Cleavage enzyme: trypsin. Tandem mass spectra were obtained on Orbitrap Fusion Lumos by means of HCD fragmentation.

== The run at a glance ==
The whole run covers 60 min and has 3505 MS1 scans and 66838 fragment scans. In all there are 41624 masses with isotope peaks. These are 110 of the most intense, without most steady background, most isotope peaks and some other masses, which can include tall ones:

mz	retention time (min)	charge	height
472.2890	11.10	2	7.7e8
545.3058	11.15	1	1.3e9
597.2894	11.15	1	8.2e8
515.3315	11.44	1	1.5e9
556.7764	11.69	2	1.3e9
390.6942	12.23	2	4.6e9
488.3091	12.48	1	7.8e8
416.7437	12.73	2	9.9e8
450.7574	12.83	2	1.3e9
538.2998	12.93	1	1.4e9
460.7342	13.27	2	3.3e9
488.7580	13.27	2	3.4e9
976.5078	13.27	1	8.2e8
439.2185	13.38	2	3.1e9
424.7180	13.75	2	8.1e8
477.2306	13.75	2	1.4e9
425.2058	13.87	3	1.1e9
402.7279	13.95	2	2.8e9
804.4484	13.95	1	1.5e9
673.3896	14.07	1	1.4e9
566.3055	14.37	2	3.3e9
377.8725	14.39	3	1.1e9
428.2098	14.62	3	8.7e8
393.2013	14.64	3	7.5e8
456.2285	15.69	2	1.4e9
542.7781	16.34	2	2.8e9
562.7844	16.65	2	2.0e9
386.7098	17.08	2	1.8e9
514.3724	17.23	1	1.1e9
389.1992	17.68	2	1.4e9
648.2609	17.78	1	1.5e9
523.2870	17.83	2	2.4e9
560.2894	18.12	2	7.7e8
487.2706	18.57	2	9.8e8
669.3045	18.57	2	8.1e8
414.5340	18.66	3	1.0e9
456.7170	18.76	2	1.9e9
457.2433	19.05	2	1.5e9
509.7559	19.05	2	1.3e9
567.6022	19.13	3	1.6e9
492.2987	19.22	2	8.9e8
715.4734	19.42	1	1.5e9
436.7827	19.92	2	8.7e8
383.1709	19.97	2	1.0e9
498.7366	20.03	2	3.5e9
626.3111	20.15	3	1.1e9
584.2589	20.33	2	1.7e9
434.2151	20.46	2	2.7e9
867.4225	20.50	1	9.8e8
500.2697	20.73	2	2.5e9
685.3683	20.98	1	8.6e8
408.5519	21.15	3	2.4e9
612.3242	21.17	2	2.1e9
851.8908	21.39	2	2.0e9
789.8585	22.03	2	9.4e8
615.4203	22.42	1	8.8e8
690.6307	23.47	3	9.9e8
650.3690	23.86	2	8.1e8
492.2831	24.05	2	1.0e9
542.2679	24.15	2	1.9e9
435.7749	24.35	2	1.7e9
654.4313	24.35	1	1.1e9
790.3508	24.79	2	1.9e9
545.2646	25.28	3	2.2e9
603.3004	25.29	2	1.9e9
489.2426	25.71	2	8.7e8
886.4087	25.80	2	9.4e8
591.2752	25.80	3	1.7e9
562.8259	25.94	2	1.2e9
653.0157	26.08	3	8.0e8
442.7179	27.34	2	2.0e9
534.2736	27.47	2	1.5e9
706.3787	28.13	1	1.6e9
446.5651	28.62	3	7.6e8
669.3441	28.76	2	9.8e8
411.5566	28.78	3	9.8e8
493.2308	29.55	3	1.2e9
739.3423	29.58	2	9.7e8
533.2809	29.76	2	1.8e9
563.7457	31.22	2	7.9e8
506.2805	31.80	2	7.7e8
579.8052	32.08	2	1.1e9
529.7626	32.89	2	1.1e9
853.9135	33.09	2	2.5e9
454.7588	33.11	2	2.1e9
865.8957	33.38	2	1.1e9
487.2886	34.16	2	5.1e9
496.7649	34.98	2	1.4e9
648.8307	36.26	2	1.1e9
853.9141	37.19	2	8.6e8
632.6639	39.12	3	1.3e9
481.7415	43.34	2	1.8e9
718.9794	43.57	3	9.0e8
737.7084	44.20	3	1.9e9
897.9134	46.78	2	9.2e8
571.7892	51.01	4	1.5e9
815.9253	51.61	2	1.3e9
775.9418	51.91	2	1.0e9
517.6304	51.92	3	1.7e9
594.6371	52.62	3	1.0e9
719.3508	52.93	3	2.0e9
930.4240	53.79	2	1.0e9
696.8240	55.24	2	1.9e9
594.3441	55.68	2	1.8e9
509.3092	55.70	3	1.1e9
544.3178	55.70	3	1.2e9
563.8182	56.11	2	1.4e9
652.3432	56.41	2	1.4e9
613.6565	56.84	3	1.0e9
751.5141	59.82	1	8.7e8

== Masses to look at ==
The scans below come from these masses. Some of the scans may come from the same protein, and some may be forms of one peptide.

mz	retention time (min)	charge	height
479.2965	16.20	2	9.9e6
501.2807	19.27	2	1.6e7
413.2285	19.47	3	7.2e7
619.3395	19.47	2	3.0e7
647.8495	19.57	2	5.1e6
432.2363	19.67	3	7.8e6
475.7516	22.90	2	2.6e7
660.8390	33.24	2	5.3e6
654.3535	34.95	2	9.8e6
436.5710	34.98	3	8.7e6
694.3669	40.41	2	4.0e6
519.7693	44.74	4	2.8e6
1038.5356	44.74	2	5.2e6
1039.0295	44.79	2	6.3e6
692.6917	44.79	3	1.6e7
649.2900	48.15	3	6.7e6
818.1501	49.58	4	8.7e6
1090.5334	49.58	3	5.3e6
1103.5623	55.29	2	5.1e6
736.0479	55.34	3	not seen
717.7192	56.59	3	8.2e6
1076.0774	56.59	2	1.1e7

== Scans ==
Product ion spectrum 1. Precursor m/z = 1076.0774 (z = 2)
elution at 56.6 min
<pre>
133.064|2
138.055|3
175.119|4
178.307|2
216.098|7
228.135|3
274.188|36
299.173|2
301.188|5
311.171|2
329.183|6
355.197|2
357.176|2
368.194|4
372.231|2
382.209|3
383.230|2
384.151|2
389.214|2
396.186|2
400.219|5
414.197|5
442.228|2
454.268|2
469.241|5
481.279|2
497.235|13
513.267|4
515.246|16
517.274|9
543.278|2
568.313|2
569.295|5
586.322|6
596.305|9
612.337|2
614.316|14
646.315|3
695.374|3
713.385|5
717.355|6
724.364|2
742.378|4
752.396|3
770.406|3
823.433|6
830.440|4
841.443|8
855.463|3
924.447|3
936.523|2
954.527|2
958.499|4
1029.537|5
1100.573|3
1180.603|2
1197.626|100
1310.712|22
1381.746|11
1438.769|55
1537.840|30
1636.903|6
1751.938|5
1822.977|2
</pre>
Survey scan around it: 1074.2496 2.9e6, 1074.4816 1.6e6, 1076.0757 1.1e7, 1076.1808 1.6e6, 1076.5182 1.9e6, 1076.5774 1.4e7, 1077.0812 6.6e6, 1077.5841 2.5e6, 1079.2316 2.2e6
Ions assigned: none
Shortlist: unassigned

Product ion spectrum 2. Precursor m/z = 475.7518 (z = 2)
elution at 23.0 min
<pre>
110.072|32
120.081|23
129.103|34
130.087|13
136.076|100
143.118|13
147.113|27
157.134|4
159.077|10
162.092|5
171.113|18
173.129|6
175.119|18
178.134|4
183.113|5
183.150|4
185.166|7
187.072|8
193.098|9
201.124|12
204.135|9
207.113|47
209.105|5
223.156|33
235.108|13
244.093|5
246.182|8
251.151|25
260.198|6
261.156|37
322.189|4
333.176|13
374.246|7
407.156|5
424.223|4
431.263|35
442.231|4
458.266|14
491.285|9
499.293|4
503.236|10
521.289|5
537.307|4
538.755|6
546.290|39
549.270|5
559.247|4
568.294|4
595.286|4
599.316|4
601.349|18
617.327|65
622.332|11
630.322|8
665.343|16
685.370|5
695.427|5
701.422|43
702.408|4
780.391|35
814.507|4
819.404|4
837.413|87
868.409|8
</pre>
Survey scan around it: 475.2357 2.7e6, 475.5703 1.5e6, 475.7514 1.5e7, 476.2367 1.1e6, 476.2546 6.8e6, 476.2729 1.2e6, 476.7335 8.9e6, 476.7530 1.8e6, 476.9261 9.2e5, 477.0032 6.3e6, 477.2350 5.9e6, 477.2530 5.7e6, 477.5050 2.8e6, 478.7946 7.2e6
Ions assigned: y1 +K = 147.113, y2 +G = 204.135, y3 +G = 261.156, y5 +GL = 431.263, y6 +D = 546.290, y7 +A = 617.327, y8 +Y = 780.391, y9 +G = 837.413, b2 +LG = 171.113, y1-H2O = 129.103, y1-NH3 = 130.087, y7-H2O = 599.316, y9-H2O = 819.404, b6-H2O = 559.247, a2 = 143.118, internal AD-CO = 159.077, internal AD = 187.072, internal YA-CO = 207.113, internal YA = 235.108, internal ADG = 244.093, internal GYAD = 407.156, Y immonium = 136.076
Shortlist:
* LGYADGLGGK	99%

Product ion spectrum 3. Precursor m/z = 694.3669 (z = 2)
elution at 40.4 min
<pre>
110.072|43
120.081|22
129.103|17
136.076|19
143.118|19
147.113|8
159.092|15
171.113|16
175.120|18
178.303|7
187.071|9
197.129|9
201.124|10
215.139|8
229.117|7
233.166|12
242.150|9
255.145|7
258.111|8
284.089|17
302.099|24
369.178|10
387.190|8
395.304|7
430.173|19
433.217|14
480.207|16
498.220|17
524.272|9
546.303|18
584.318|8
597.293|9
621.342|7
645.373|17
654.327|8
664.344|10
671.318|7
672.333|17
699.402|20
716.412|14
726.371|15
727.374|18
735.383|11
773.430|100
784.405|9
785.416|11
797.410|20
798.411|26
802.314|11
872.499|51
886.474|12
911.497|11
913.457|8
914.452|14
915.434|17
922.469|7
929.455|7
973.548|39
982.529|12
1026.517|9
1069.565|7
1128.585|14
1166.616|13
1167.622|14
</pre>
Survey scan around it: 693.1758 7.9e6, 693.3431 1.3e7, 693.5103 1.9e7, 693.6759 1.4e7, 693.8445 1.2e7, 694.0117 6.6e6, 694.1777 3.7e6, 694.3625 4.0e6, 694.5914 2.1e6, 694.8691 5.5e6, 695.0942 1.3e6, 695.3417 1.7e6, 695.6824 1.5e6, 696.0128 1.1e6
Ions assigned: y1 +R = 175.120, y4 +SGN = 433.217, y5 +L = 546.303, y6 +V = 645.373, y7 +A = 716.412, y8 +G = 773.430, y9 +V = 872.499, y10 +T = 973.548, b2 +EG = 187.071, b3 +D = 302.099, b7 = 672.333, b3-H2O = 284.089, b5-H2O = 498.220, b6-H2O = 597.293, internal GDLT = 387.190
Shortlist:
* EGDLTVGAVLSGNR	99%

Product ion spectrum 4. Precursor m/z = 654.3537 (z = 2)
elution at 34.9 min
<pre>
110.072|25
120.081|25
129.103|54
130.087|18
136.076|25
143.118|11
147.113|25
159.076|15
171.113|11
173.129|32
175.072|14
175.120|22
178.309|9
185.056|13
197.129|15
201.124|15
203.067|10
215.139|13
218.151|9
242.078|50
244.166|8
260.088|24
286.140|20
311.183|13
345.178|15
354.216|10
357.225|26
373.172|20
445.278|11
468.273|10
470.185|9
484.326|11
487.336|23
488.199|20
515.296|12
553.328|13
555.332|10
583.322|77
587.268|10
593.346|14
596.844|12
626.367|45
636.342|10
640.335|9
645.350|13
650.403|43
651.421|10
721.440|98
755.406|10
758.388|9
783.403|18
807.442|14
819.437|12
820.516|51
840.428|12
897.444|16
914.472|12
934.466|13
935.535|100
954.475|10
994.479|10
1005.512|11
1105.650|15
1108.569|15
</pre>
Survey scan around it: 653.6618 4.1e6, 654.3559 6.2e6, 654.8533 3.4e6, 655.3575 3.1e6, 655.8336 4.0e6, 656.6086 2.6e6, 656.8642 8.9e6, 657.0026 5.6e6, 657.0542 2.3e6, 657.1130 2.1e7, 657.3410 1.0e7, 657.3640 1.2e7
Ions assigned: y1 +K = 147.113, y4 +ALR = 487.336, y5 +Y = 650.403, y6 +A = 721.440, y7 +V = 820.516, y8 +D = 935.535, y8(2+) = 468.273, y10 +GL = 1105.650, y10(2+) = 553.328, y11(2+) +S = 596.844, b2 +DS = 203.067, b3 +G = 260.088, b4 +L = 373.172, b5 +D = 488.199, b6 +V = 587.268, y1-H2O = 129.103, y1-NH3 = 130.087, b2-H2O = 185.056, b3-H2O = 242.078, b5-H2O = 470.185, a2 = 175.072, a4 = 345.178, p-H2O(2+) = 645.350, internal GL-CO = 143.118, internal GL = 171.113, internal GLD = 286.140, Y immonium = 136.076
Shortlist:
* DSGLDVAYALRK	99%

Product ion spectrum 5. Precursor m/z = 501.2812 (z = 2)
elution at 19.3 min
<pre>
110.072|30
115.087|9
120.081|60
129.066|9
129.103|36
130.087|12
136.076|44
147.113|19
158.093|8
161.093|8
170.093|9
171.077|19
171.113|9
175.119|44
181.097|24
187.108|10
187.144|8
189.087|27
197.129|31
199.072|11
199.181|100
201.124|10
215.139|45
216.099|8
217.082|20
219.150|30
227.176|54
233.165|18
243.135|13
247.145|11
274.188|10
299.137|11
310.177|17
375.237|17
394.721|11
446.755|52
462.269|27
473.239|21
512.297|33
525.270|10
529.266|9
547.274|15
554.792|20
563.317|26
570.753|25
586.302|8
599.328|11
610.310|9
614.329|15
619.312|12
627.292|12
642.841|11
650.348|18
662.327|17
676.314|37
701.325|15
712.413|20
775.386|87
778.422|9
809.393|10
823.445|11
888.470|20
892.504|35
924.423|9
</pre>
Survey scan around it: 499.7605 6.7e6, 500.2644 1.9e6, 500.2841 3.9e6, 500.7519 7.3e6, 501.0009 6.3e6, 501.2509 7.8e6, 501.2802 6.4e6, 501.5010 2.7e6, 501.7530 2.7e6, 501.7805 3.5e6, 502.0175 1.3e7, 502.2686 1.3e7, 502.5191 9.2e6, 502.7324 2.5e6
Ions assigned: y1 +K = 147.113, y5 = 547.274, y6 +E = 676.314, y7 +V = 775.386, y8 +L = 888.470, b2 +LL = 227.176, y1-H2O = 129.103, y1-NH3 = 130.087, y2-NH3 = 201.124, y5-H2O = 529.266, a2 = 199.181
Shortlist:
* LLVEEEAAK	99%
Likely co-fragmented peptide: ILILHADHEQNASTSTVR/4 at m/z 502.02, with y1 = 175.119, y2 = 274.188, y3 = 375.237, y4 = 462.269, y5 = 563.317, y6 = 650.348

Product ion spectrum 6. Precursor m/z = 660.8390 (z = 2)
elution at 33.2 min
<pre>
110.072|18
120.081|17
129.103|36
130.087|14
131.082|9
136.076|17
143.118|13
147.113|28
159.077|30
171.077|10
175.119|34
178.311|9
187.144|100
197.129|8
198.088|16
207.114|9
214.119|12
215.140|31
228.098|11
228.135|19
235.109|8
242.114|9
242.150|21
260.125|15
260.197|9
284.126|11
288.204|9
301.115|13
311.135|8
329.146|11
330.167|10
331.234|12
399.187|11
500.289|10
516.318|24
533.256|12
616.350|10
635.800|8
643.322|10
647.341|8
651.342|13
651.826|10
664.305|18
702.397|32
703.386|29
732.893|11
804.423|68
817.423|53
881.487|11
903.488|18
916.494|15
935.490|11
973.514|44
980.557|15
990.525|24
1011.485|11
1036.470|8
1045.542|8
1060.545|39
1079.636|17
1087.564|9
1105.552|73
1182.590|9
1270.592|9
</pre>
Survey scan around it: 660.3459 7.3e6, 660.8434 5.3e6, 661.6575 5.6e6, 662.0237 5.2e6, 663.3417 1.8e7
Ions assigned: y1 +K = 147.113, y2 +I = 260.197, y3 +A = 331.234, y5 +GQ = 516.318, y6 +W = 702.397, y7 +D = 817.423, y8 +V = 916.494, y9 +G = 973.514, y10 +S = 1060.545, b2 +TG = 159.077, b3 +T = 260.125, y1-H2O = 129.103, y1-NH3 = 130.087, b3-H2O = 242.114, b4-H2O = 329.146, a2 = 131.082, p-NH3(2+) = 651.826
Shortlist:
* TGTSGVDWGQAIK via the M+1 peak	99%

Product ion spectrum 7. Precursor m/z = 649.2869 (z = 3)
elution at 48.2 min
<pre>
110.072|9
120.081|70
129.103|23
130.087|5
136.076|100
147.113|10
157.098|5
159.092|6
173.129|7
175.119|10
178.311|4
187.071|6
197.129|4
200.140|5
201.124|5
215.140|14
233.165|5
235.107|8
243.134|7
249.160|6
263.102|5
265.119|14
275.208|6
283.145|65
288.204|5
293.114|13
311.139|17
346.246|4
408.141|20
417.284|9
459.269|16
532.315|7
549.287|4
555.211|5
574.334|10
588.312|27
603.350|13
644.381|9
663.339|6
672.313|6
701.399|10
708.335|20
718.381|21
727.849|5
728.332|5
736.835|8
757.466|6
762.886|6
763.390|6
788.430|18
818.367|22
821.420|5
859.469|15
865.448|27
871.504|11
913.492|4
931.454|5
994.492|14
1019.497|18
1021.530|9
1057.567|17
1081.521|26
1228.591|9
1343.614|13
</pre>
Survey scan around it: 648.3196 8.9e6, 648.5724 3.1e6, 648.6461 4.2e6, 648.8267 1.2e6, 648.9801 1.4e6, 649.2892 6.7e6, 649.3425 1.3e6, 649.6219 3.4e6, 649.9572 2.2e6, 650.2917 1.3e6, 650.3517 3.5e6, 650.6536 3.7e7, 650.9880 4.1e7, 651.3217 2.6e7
Ions assigned: y1 +K = 147.113, y2 +K = 275.208, y3 +A = 346.246, y4 +A = 417.284, y5 +D = 532.315, y6 +A = 603.350, y7 +D = 718.381, y8 +F = 865.448, y9 +E = 994.492, y10 +S = 1081.521, y11 +F = 1228.591, y12 +D = 1343.614, y12(2+) = 672.313, y13(2+) +E = 736.835, y14(2+) +Y = 818.367, b2 +YF = 311.139, y1-H2O = 129.103, y1-NH3 = 130.087, y13-NH3(2+) = 728.332, a2 = 283.145, internal DA = 187.071, internal AK = 200.140, internal FS = 235.107, internal DF = 263.102, internal YE-CO = 265.119, internal YE = 293.114, internal YED = 408.141, internal FYED = 555.211, F immonium = 120.081, Y immonium = 136.076
Shortlist:
* YFYEDFSEFDADAAKK	99%

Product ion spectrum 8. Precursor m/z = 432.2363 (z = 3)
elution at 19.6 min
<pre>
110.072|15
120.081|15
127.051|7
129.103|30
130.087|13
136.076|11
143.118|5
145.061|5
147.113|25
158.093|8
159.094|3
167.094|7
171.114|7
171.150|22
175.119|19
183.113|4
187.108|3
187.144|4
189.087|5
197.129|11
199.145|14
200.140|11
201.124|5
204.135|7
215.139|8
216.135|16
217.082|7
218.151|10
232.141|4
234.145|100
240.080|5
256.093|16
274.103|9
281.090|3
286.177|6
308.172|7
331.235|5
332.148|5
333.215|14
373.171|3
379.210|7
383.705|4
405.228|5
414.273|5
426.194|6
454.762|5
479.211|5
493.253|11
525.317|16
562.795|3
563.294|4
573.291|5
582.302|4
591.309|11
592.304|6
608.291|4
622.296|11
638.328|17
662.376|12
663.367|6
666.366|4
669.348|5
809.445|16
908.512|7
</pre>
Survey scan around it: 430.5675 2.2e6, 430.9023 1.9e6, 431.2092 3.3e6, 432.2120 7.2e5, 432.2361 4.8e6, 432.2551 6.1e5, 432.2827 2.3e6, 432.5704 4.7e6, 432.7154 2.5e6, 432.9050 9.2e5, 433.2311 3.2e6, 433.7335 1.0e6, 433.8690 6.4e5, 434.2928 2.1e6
Ions assigned: y1 +K = 147.113, y2 +A = 218.151, y3 +L = 331.235, y4 +H(cam) = 525.317, y5 +H = 662.376, y6 +F = 809.445, y6(2+) = 405.228, y7 +V = 908.512, y7(2+) = 454.762, y9(2+) +SE = 562.795, y10(2+) +G = 591.309, b2 +IG = 171.114, y1-H2O = 129.103, y1-NH3 = 130.087, y2-H2O = 200.140, y2-NH3 = 201.124, y10-H2O(2+) = 582.302, a2 = 143.118, internal GSE-H2O = 256.093, internal GSE = 274.103, internal GSEV = 373.171, internal H(cam)LA = 379.210, internal FHH(cam)L = 592.304, H immonium = 110.072, F immonium = 120.081, y9(2+) M+1 = 563.294
Shortlist:
* IGSEVFHH(cam)LAK	90%

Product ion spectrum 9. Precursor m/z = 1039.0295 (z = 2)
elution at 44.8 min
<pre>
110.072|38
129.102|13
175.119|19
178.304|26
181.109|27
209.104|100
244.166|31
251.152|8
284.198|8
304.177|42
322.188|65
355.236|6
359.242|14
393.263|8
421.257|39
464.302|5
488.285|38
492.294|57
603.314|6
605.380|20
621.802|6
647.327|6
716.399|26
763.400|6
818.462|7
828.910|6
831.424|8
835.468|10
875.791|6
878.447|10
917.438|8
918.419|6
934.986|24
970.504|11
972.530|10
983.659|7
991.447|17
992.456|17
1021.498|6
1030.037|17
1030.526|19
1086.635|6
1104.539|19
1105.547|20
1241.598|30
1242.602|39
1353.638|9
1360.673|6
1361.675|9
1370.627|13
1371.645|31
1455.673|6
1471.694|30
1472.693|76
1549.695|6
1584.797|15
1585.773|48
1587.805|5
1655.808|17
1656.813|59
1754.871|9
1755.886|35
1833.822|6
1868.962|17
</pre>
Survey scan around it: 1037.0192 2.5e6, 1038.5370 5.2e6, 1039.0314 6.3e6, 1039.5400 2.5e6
Ions assigned: y1 +R = 175.119, y3 +LA = 359.242, y4 +E = 488.285, y5 +D = 603.314, y6 +I = 716.399, y7 +D = 831.424, y8 +C(cam) = 991.447, y9 +I = 1104.539, y10 +H = 1241.598, y11 +E = 1370.627, y12 +T = 1471.694, y14 +AI = 1655.808, y15 +V = 1754.871, b2 +HA = 209.104, b3 +I = 322.188, b4 +V = 421.257, b5 +A = 492.294, b6 +I = 605.380, b8 +TE = 835.468, b9 +H = 972.530, b12 +IC(cam)D = 1360.673, b3-H2O = 304.177, a2 = 181.109, a4 = 393.263, a5 = 464.302, internal HI = 251.152, internal AIV = 284.198, internal AIVA = 355.236, H immonium = 110.072, y8 M+1 = 992.456, y9 M+1 = 1105.547, y10 M+1 = 1242.602, b12 M+1 = 1361.675, y12 M+1 = 1472.693, y14 M+1 = 1656.813, y15 M+1 = 1755.886
Shortlist:
* HAIVAITEHIC(cam)DIDELAR via the M+1 peak	99%

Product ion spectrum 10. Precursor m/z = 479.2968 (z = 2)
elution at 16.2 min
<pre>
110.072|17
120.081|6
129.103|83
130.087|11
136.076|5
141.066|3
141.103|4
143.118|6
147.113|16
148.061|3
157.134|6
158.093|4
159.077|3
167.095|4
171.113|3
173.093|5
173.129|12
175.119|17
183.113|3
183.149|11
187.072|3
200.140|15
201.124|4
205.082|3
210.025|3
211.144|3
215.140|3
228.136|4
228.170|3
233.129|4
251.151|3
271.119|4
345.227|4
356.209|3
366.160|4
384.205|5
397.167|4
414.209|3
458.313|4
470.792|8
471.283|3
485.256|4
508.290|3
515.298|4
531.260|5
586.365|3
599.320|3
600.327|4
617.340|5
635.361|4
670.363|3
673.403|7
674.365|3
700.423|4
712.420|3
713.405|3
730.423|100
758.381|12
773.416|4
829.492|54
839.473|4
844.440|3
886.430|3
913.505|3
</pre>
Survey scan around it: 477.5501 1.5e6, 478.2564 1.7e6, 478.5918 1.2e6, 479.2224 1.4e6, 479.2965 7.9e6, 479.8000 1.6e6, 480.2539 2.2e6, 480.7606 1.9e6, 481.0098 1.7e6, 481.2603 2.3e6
Ions assigned: y1 +R = 175.119, y3 +GL = 345.227, y4 +L = 458.313, y5 +Q = 586.365, y6 +S = 673.403, y7 +G = 730.423, y8 +V = 829.492, b2 +KV = 228.170, y1-NH3 = 158.093, y7-H2O = 712.420, y7-NH3 = 713.405, b2-NH3 = 211.144, p-NH3(2+) = 470.792
Shortlist:
* KVGSQLGLR	99%

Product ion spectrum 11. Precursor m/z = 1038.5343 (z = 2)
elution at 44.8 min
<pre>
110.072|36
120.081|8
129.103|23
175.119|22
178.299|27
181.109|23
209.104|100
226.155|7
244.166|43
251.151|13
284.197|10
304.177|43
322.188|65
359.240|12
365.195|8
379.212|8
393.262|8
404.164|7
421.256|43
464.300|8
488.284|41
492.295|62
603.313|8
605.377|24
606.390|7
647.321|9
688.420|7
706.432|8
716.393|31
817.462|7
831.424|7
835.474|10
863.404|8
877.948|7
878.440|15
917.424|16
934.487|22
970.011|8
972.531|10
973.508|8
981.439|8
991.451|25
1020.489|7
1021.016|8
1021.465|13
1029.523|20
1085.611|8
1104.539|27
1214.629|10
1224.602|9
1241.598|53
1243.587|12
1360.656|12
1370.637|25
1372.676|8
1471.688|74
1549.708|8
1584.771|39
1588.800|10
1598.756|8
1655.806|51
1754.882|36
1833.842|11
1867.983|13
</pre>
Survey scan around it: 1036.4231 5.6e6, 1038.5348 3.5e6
Ions assigned: y1 +R = 175.119, y3 +LA = 359.240, y4 +E = 488.284, y5 +D = 603.313, y6 +I = 716.393, y7 +D = 831.424, y8 +C(cam) = 991.451, y9 +I = 1104.539, y10 +H = 1241.598, y11 +E = 1370.637, y12 +T = 1471.688, y13 +I = 1584.771, y14 +A = 1655.806, y15 +V = 1754.882, y15(2+) = 877.948, y16 +I = 1867.983, y16(2+) = 934.487, y17(2+) +A = 970.011, b2 +HA = 209.104, b3 +I = 322.188, b4 +V = 421.256, b5 +A = 492.295, b6 +I = 605.377, b7 +T = 706.432, b8 +E = 835.474, b9 +H = 972.531, b10 +I = 1085.611, b12 +C(cam)D = 1360.656, b14 +ID = 1588.800, b3-H2O = 304.177, b7-H2O = 688.420, b8-H2O = 817.462, a2 = 181.109, a4 = 393.262, a5 = 464.300, p-H2O(2+) = 1029.523, internal HI = 251.151, internal AIV = 284.197, H immonium = 110.072
Shortlist:
* HAIVAITEHIC(cam)DIDELAR	99%

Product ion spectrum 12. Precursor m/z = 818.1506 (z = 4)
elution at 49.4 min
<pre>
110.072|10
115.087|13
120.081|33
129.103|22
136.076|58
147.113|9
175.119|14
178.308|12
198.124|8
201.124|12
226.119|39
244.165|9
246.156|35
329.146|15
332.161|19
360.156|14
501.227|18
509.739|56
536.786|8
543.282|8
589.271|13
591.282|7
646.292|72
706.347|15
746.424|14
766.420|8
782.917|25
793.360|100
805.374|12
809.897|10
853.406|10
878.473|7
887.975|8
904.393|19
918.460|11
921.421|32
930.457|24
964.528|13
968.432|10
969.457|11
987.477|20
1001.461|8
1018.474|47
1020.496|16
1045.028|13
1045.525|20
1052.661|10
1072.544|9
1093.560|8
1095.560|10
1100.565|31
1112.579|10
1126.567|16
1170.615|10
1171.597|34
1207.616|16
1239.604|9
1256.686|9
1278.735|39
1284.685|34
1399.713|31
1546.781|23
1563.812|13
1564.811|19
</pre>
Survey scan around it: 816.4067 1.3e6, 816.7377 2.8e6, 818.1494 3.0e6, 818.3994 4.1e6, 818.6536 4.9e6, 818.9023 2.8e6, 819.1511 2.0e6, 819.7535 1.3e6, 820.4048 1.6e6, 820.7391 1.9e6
Ions assigned: y1 +R = 175.119, y2 +A = 246.156, y5 +NND = 589.271, y6 +G = 646.292, y7 +F = 793.360, y8 +Q = 921.421, y9 +P = 1018.474, y9(2+) = 509.739, y14(2+) = 805.374, b8 = 930.457, b9 +G = 987.477, b10 +L = 1100.565, b11 +A = 1171.597, b19(2+) = 1045.028, b20(2+) +Y = 1126.567, y8-NH3 = 904.393, y9-NH3(2+) = 501.227, b9-H2O = 969.457, b16-H2O(2+) = 878.473, internal PQ-CO = 198.124, internal PQ = 226.119, F immonium = 120.081, Y immonium = 136.076, b19(2+) M+1 = 1045.525
Shortlist:
* VSTIRD(me)EDGLAVDFKIEGEYPQFGNNDAR	10%
* VSTIRDED(me)GLAVDFKIEGEYPQFGNNDAR	10%
* VSTIRDE(me)DGLAVDFKIEGEYPQFGNNDAR	5%
* VSTIR(me)DEDGLAVDFKIEGEYPQFGNNDAR	5%

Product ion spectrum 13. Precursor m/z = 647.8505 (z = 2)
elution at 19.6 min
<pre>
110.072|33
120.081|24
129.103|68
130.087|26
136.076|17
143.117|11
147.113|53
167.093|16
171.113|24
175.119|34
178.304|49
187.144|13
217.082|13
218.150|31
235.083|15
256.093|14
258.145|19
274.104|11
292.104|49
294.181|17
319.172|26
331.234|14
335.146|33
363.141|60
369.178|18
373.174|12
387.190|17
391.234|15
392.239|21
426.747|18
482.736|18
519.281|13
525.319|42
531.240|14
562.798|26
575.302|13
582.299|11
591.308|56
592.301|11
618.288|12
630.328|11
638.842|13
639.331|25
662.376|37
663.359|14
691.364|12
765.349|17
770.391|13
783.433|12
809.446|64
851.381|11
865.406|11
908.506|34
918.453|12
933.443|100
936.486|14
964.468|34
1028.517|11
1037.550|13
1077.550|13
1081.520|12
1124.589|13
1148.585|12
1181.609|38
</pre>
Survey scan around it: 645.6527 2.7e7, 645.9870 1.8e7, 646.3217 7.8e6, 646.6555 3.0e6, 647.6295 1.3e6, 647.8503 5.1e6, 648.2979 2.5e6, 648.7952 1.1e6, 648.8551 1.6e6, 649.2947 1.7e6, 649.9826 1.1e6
The same neutral mass as scan 8, in a different charge state and at about the same time. Shared peaks include scan 8's y2, y3, y4, y5, y6, y7, y9(2+) and y10(2+).
Ions assigned: y1 +K = 147.113, y2 +A = 218.150, y3 +L = 331.234, y4 +H(cam) = 525.319, y5 +H = 662.376, y6 +F = 809.446, y7 +V = 908.506, y8 +E = 1037.550, y8(2+) = 519.281, y9 +S = 1124.589, y9(2+) = 562.798, y10 +G = 1181.609, y10(2+) = 591.308, b2 +IG = 171.113, b3 +S = 258.145, b4 +E = 387.190, b7 +VFH = 770.391, b8 +H(cam) = 964.468, b8(2+) = 482.736, b9 +L = 1077.550, b10 +A = 1148.585, y1-H2O = 129.103, y1-NH3 = 130.087, y10-H2O(2+) = 582.299, b4-H2O = 369.178, a2 = 143.117, p-H2O(2+) = 638.842, p-NH3(2+) = 639.331, internal SE = 217.082, internal GSE-H2O = 256.093, internal GSE = 274.104, internal GSEV = 373.174, internal FHH(cam)L = 592.301, H immonium = 110.072, F immonium = 120.081
Shortlist:
* IGSEVFHH(cam)LAK	75%

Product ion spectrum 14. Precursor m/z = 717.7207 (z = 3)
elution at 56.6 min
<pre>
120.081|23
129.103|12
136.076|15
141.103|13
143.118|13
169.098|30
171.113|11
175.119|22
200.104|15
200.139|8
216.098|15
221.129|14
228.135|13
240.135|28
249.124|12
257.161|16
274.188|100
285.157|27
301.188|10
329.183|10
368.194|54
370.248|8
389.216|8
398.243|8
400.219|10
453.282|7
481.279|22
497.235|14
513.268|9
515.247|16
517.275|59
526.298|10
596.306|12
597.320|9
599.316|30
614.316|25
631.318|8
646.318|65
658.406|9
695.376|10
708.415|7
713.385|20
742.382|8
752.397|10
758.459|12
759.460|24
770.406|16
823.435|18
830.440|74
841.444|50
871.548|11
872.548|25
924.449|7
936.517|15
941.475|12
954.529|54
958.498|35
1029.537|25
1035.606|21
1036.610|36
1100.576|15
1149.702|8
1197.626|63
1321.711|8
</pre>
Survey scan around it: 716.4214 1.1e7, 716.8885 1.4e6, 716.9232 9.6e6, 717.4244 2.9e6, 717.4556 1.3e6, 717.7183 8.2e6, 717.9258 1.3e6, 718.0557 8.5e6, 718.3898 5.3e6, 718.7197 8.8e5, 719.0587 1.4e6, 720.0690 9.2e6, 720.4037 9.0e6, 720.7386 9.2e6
Ions assigned: none
Shortlist: no confident match

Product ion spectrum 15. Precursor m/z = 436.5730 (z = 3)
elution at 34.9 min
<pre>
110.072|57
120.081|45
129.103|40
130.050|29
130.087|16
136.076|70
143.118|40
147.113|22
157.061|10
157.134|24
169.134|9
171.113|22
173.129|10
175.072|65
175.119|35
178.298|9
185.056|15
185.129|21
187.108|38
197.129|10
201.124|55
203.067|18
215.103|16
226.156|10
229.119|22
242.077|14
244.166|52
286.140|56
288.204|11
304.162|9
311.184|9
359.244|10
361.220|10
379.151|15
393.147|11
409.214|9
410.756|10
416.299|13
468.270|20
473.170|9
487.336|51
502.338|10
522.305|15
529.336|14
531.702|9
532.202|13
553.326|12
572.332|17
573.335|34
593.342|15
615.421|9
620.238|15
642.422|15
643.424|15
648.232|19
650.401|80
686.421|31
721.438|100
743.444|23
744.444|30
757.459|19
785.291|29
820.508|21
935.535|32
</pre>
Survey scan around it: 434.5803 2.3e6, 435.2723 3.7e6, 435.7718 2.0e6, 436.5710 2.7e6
The same neutral mass as scan 4, in a different charge state and at about the same time. The peaks in common include that scan's y1, y4, y5, y6, y7, y8, y8(2+) and y10(2+).
Ions assigned: y1 +K = 147.113, y3 +LR = 416.299, y4 +A = 487.336, y5 +Y = 650.401, y6 +A = 721.438, y6(2+) = 361.220, y7 +V = 820.508, y7(2+) = 410.756, y8 +D = 935.535, y8(2+) = 468.270, y10(2+) +GL = 553.326, b2 +DS = 203.067, y1-H2O = 129.103, y1-NH3 = 130.087, b2-H2O = 185.056, b3-H2O = 242.077, a2 = 175.072, internal GLD = 286.140, Y immonium = 136.076
Shortlist:
* DSGLDVAYALRK	99%

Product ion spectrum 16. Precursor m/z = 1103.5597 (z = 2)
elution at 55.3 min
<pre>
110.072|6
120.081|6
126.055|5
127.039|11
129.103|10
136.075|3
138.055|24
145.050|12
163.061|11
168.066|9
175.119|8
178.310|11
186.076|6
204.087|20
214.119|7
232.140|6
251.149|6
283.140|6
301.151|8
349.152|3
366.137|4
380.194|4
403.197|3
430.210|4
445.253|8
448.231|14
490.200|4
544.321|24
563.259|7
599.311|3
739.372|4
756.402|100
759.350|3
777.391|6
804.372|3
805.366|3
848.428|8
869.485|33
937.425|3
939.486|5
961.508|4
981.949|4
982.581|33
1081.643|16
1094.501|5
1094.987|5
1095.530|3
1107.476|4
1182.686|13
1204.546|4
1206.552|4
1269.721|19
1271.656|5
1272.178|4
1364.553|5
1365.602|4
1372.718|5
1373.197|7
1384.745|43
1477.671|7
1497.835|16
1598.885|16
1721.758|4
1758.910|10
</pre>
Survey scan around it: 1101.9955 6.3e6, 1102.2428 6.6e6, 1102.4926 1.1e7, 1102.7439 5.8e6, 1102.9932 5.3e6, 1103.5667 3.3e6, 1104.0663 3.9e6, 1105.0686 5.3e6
Ions assigned: y1 +R = 175.119, y2 +G = 232.140, y4 +NV = 445.253, y5 +V = 544.321, y7 +PD = 756.402, y8 +L = 869.485, y10 +VL = 1081.643, y11 +T = 1182.686, y12 +S = 1269.721, y13 +D = 1384.745, y14 +I = 1497.835, y15 +T = 1598.885, y16 +C(cam) = 1758.910, b2 +VN = 214.119, b3 +S = 301.151, y7-NH3 = 739.372, b3-H2O = 283.140, b4-H2O = 430.210, b7-H2O = 804.372, b10-H2O = 1107.476, b11-H2O = 1206.552, internal NSF = 349.152, internal C(cam)TID = 490.200, F immonium = 120.081
Shortlist:
* VNSFC(cam)TIDSTVLLPDVNVGR	99%

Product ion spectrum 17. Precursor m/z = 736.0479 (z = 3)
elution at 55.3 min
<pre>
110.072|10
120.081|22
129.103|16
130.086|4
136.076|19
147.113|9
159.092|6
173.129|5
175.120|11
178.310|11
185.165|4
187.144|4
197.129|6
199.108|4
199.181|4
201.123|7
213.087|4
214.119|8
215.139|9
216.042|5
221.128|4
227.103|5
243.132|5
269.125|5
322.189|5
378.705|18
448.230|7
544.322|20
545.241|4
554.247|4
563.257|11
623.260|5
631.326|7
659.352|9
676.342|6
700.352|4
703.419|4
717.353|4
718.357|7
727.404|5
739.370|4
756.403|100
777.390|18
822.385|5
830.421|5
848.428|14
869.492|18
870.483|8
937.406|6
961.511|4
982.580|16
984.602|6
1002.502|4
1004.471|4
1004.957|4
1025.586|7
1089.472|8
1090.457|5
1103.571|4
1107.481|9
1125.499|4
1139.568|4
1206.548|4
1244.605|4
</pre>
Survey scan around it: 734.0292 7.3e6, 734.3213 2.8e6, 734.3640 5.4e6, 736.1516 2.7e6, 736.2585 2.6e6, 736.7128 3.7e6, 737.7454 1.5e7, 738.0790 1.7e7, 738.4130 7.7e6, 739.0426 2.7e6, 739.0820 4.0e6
Same neutral mass as scan 16, in a different charge state and at about the same time. The peaks in common include scan 16's b2, y1, y5, y7 and y8.
Ions assigned: y1 +R = 175.120, y5 = 544.322, y6 +D = 659.352, y7 +P = 756.403, y7(2+) = 378.705, y8 +L = 869.492, y9 +L = 982.580, b2 +VN = 214.119, b7 = 822.385, b8 +D = 937.406, b10 +ST = 1125.499, y7-NH3 = 739.370, b10-H2O = 1107.481, b11-H2O = 1206.548, p(2+) = 1103.571, internal TV-CO = 173.129, internal TI-CO = 187.144, internal TI-H2O = 197.129, internal TV = 201.123, internal PD = 213.087, internal TI = 215.139, F immonium = 120.081
Shortlist:
* VNSFC(cam)TIDSTVLLPDVNVGR	99%

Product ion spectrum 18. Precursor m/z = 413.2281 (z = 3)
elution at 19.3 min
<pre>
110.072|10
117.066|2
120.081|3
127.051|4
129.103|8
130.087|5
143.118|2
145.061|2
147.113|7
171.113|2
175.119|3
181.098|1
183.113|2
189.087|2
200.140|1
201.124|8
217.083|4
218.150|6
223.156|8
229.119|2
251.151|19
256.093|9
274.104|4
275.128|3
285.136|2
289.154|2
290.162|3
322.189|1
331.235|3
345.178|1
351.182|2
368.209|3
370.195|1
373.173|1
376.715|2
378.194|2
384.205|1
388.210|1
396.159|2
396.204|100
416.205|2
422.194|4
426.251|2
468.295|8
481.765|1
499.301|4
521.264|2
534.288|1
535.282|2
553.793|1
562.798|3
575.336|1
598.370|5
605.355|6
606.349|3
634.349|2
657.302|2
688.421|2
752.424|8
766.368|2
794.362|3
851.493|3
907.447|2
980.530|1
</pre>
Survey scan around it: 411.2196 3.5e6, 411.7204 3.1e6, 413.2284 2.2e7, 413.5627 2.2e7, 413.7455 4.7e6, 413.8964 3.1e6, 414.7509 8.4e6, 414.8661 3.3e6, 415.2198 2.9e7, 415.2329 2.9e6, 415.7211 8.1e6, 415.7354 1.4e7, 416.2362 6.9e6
Relative to scan 8, this peptide measures about 57.02 Da lighter. The peaks in common include scan 8's b2, y1, y2 and y3. Moved by the same mass, divided by the ion's charge: that scan's y4 to 468.295, y5 to 605.355, y6 to 752.424, y6(2+) to 376.715, y7 to 851.493.
Ions assigned: y1 +K = 147.113, y2 +A = 218.150, y3 +L = 331.235, y4 +H = 468.295, y5 +H = 605.355, y6 +F = 752.424, y6(2+) = 376.715, y7 +V = 851.493, y7(2+) = 426.251, y8 +E = 980.530, y9(2+) +S = 534.288, y10(2+) +G = 562.798, b2 +IG = 171.113, b8 = 907.447, y1-H2O = 129.103, y1-NH3 = 130.087, y2-H2O = 200.140, y2-NH3 = 201.124, y8-H2O(2+) = 481.765, y10-H2O(2+) = 553.793, a2 = 143.118, internal GSE-H2O = 256.093, internal GSE = 274.104, internal HLA = 322.189, internal GSEV = 373.173, internal VFH = 384.205, internal HHL = 388.210, internal FHH = 422.194, internal VFHH = 521.264, internal FHHL = 535.282, H immonium = 110.072, F immonium = 120.081
Shortlist:
* IGSEVFHHLAK	99%

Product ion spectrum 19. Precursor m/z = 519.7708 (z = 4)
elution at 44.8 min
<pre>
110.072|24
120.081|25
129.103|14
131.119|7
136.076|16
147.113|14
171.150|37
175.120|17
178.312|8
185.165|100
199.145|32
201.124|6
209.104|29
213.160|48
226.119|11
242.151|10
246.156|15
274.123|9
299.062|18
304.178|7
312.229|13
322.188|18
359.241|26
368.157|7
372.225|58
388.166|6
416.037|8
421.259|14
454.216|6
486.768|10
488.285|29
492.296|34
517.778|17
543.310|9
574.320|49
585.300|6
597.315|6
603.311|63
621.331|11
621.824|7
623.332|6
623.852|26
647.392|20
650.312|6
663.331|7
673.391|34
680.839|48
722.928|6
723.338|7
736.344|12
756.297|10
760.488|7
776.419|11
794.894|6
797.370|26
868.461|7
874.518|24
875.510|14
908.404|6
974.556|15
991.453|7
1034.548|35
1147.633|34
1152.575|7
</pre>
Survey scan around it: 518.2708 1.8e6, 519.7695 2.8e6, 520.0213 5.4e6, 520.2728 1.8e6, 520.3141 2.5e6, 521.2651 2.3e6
Same neutral mass as scan 11, in a different charge state and at about the same time. The peaks in common include scan 11's b3, b4, b5, y1, y3, y4, y5 and y8.
Ions assigned: y1 +R = 175.120, y2 +A = 246.156, y3 +L = 359.241, y4 +E = 488.285, y5 +D = 603.311, y8 +C(cam)DI = 991.453, y12(2+) = 736.344, b2 +HA = 209.104, b3 +I = 322.188, b4 +V = 421.259, b5 +A = 492.296, b9(2+) = 486.768, b10(2+) +I = 543.310, b12(2+) +C(cam)D = 680.839, b14(2+) +ID = 794.894, y5-H2O = 585.300, b3-H2O = 304.178, internal TEH = 368.157, H immonium = 110.072
Shortlist:
* HAIVAITEHIC(cam)DIDELAR	99%

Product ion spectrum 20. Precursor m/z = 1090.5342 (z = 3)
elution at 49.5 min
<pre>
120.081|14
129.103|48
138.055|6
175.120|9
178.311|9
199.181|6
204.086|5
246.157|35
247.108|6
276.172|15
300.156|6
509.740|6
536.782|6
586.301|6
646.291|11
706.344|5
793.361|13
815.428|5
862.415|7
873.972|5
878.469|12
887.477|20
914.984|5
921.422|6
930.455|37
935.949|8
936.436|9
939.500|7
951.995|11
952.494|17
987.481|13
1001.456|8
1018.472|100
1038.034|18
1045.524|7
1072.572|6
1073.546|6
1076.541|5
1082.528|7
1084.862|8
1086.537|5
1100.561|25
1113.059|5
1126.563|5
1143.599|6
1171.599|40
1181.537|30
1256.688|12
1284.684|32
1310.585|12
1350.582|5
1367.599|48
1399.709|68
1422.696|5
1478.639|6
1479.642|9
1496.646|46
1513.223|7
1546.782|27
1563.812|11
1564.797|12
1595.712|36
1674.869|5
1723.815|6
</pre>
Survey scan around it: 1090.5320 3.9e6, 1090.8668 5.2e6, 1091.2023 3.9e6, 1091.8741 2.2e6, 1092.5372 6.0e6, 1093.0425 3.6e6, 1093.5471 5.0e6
Ions assigned: y1 +R = 175.120, y2 +A = 246.157, y6 = 646.291, y7 +F = 793.361, y8 +Q = 921.422, y9 +P = 1018.472, y9(2+) = 509.740, y10 +Y = 1181.537, y11 +E = 1310.585, y12 +G = 1367.599, y13 +E = 1496.646, b7 = 815.428, b8 +D = 930.455, b9 +G = 987.481, b10 +L = 1100.561, b11 +A = 1171.599, b11(2+) = 586.301, b16(2+) = 887.477, b17(2+) +E = 951.995, b20(2+) +GEY = 1126.563, y9-NH3 = 1001.456, y12-NH3 = 1350.582, y13-H2O = 1478.639, b16-H2O(2+) = 878.469, a10 = 1072.572, a11 = 1143.599, p-NH3(3+) = 1084.862, internal FK = 276.172, internal IEG = 300.156, F immonium = 120.081, b17(2+) M+1 = 952.494, y13-H2O M+1 = 1479.642
Shortlist:
* VSTIRD(me)EDGLAVDFKIEGEYPQFGNNDAR	45%
* VSTIRDE(me)DGLAVDFKIEGEYPQFGNNDAR	20%
* VSTIR(me)DEDGLAVDFKIEGEYPQFGNNDAR	20%

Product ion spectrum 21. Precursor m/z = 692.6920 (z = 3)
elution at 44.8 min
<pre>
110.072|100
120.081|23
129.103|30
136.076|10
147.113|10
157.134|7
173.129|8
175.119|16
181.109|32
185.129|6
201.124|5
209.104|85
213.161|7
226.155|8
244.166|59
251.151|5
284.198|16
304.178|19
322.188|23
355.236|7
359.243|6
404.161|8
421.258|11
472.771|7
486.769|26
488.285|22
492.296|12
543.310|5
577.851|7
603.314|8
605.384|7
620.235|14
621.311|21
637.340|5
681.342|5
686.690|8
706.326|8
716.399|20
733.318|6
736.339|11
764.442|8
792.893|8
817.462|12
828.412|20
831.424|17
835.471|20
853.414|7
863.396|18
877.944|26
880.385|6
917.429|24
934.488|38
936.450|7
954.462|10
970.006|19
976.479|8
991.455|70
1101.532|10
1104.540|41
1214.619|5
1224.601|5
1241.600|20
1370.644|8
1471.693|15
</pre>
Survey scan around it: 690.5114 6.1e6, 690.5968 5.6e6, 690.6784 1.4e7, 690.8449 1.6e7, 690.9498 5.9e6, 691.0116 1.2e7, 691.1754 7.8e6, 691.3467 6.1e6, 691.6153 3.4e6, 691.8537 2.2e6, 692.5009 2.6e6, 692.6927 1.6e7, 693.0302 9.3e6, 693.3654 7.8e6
Same neutral mass as scan 19, at another charge and at about the same time. Recurring here: that scan's b5, b9(2+), b10(2+), y1, y3, y4, y5 and y8.
Ions assigned: y1 +R = 175.119, y3 +LA = 359.243, y4 +E = 488.285, y5 +D = 603.314, y6 +I = 716.399, y7 +D = 831.424, y8 +C(cam) = 991.455, y9 +I = 1104.540, y10 +H = 1241.600, y11 +E = 1370.644, y12 +T = 1471.693, y13(2+) +I = 792.893, y14(2+) +A = 828.412, y15(2+) +V = 877.944, y16(2+) +I = 934.488, y17(2+) +A = 970.006, b2 +HA = 209.104, b3 +I = 322.188, b4 +V = 421.258, b5 +A = 492.296, b6 +I = 605.384, b8 +TE = 835.471, b9(2+) +H = 486.769, b10(2+) +I = 543.310, b3-H2O = 304.178, b8-H2O = 817.462, a2 = 181.109, p-H2O(3+) = 686.690, internal AI-CO = 157.134, internal AI = 185.129, internal IV = 213.161, internal HI = 251.151, internal AIV = 284.198, internal AIVA = 355.236, H immonium = 110.072
Shortlist:
* HAIVAITEHIC(cam)DIDELAR	99%
Likely co-fragmented peptide: KIGDEYFTFITDC(cam)KDPK/3 at m/z 693.00, with y1 = 147.113, y2 = 244.166, b7 = 853.414, y7 = 863.396, b8 = 954.462, y8 = 976.479, b9 = 1101.532, b10 = 1214.619, y10 = 1224.601

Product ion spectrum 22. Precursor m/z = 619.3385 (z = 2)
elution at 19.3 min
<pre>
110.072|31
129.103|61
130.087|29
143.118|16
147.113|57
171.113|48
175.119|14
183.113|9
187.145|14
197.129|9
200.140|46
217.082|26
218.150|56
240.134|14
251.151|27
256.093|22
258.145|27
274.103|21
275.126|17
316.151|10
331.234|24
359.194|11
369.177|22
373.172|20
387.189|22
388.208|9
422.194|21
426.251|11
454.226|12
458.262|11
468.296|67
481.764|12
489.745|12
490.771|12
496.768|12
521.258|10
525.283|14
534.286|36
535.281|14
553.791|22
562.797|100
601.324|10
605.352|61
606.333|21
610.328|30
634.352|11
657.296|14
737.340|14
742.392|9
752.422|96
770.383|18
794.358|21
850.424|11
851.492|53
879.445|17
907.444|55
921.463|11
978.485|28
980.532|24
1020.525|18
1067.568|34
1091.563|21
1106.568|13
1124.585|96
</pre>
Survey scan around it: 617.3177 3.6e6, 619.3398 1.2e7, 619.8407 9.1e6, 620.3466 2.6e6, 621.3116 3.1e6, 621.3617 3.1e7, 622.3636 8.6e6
The same neutral mass as scan 18, at another charge and at about the same time. The peaks in common include scan 18's y4, y5, y6, y7, y7(2+), y8, y9(2+) and y10(2+).
Ions assigned: y1 +K = 147.113, y2 +A = 218.150, y3 +L = 331.234, y4 +H = 468.296, y5 +H = 605.352, y6 +F = 752.422, y7 +V = 851.492, y7(2+) = 426.251, y8 +E = 980.532, y8(2+) = 490.771, y9 +S = 1067.568, y9(2+) = 534.286, y10 +G = 1124.585, y10(2+) = 562.797, b2 +IG = 171.113, b3 +S = 258.145, b4 +E = 387.189, b7 +VFH = 770.383, b8 +H = 907.444, b8(2+) = 454.226, b9 +L = 1020.525, b10 +A = 1091.563, y1-H2O = 129.103, y1-NH3 = 130.087, y2-H2O = 200.140, y8-H2O(2+) = 481.764, y9-H2O(2+) = 525.283, y10-H2O = 1106.568, y10-H2O(2+) = 553.791, b3-H2O = 240.134, b4-H2O = 369.177, a2 = 143.118, a4 = 359.194, a7 = 742.392, a8 = 879.445, p-H2O(2+) = 610.328, internal SE = 217.082, internal HL = 251.151, internal GSE-H2O = 256.093, internal GSE = 274.103, internal HH = 275.126, internal SEV = 316.151, internal GSEV = 373.172, internal HHL = 388.208, internal FHH = 422.194, internal FHHL = 535.281, H immonium = 110.072
Shortlist:
* IGSEVFHHLAK	99%

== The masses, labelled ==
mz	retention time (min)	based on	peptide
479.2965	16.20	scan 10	KVGSQLGLR
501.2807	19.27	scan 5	LLVEEEAAK
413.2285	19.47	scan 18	IGSEVFHHLAK
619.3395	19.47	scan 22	IGSEVFHHLAK
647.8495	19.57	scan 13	IGSEVFHH(cam)LAK (uncertain)
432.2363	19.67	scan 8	IGSEVFHH(cam)LAK
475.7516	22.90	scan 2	LGYADGLGGK
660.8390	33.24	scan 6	TGTSGVDWGQAIK via the M+1 peak
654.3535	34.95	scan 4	DSGLDVAYALRK
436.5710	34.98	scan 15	DSGLDVAYALRK
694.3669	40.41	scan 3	EGDLTVGAVLSGNR
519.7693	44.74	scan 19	HAIVAITEHIC(cam)DIDELAR
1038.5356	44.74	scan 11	HAIVAITEHIC(cam)DIDELAR
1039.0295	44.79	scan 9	HAIVAITEHIC(cam)DIDELAR via the M+1 peak
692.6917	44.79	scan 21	HAIVAITEHIC(cam)DIDELAR
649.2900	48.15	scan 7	YFYEDFSEFDADAAKK
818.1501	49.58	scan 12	VSTIRD(me)EDGLAVDFKIEGEYPQFGNNDAR (only a guess)
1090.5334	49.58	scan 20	VSTIRD(me)EDGLAVDFKIEGEYPQFGNNDAR (site uncertain)
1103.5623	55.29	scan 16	VNSFC(cam)TIDSTVLLPDVNVGR
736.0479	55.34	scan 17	VNSFC(cam)TIDSTVLLPDVNVGR
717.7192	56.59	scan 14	no label
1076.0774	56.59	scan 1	no label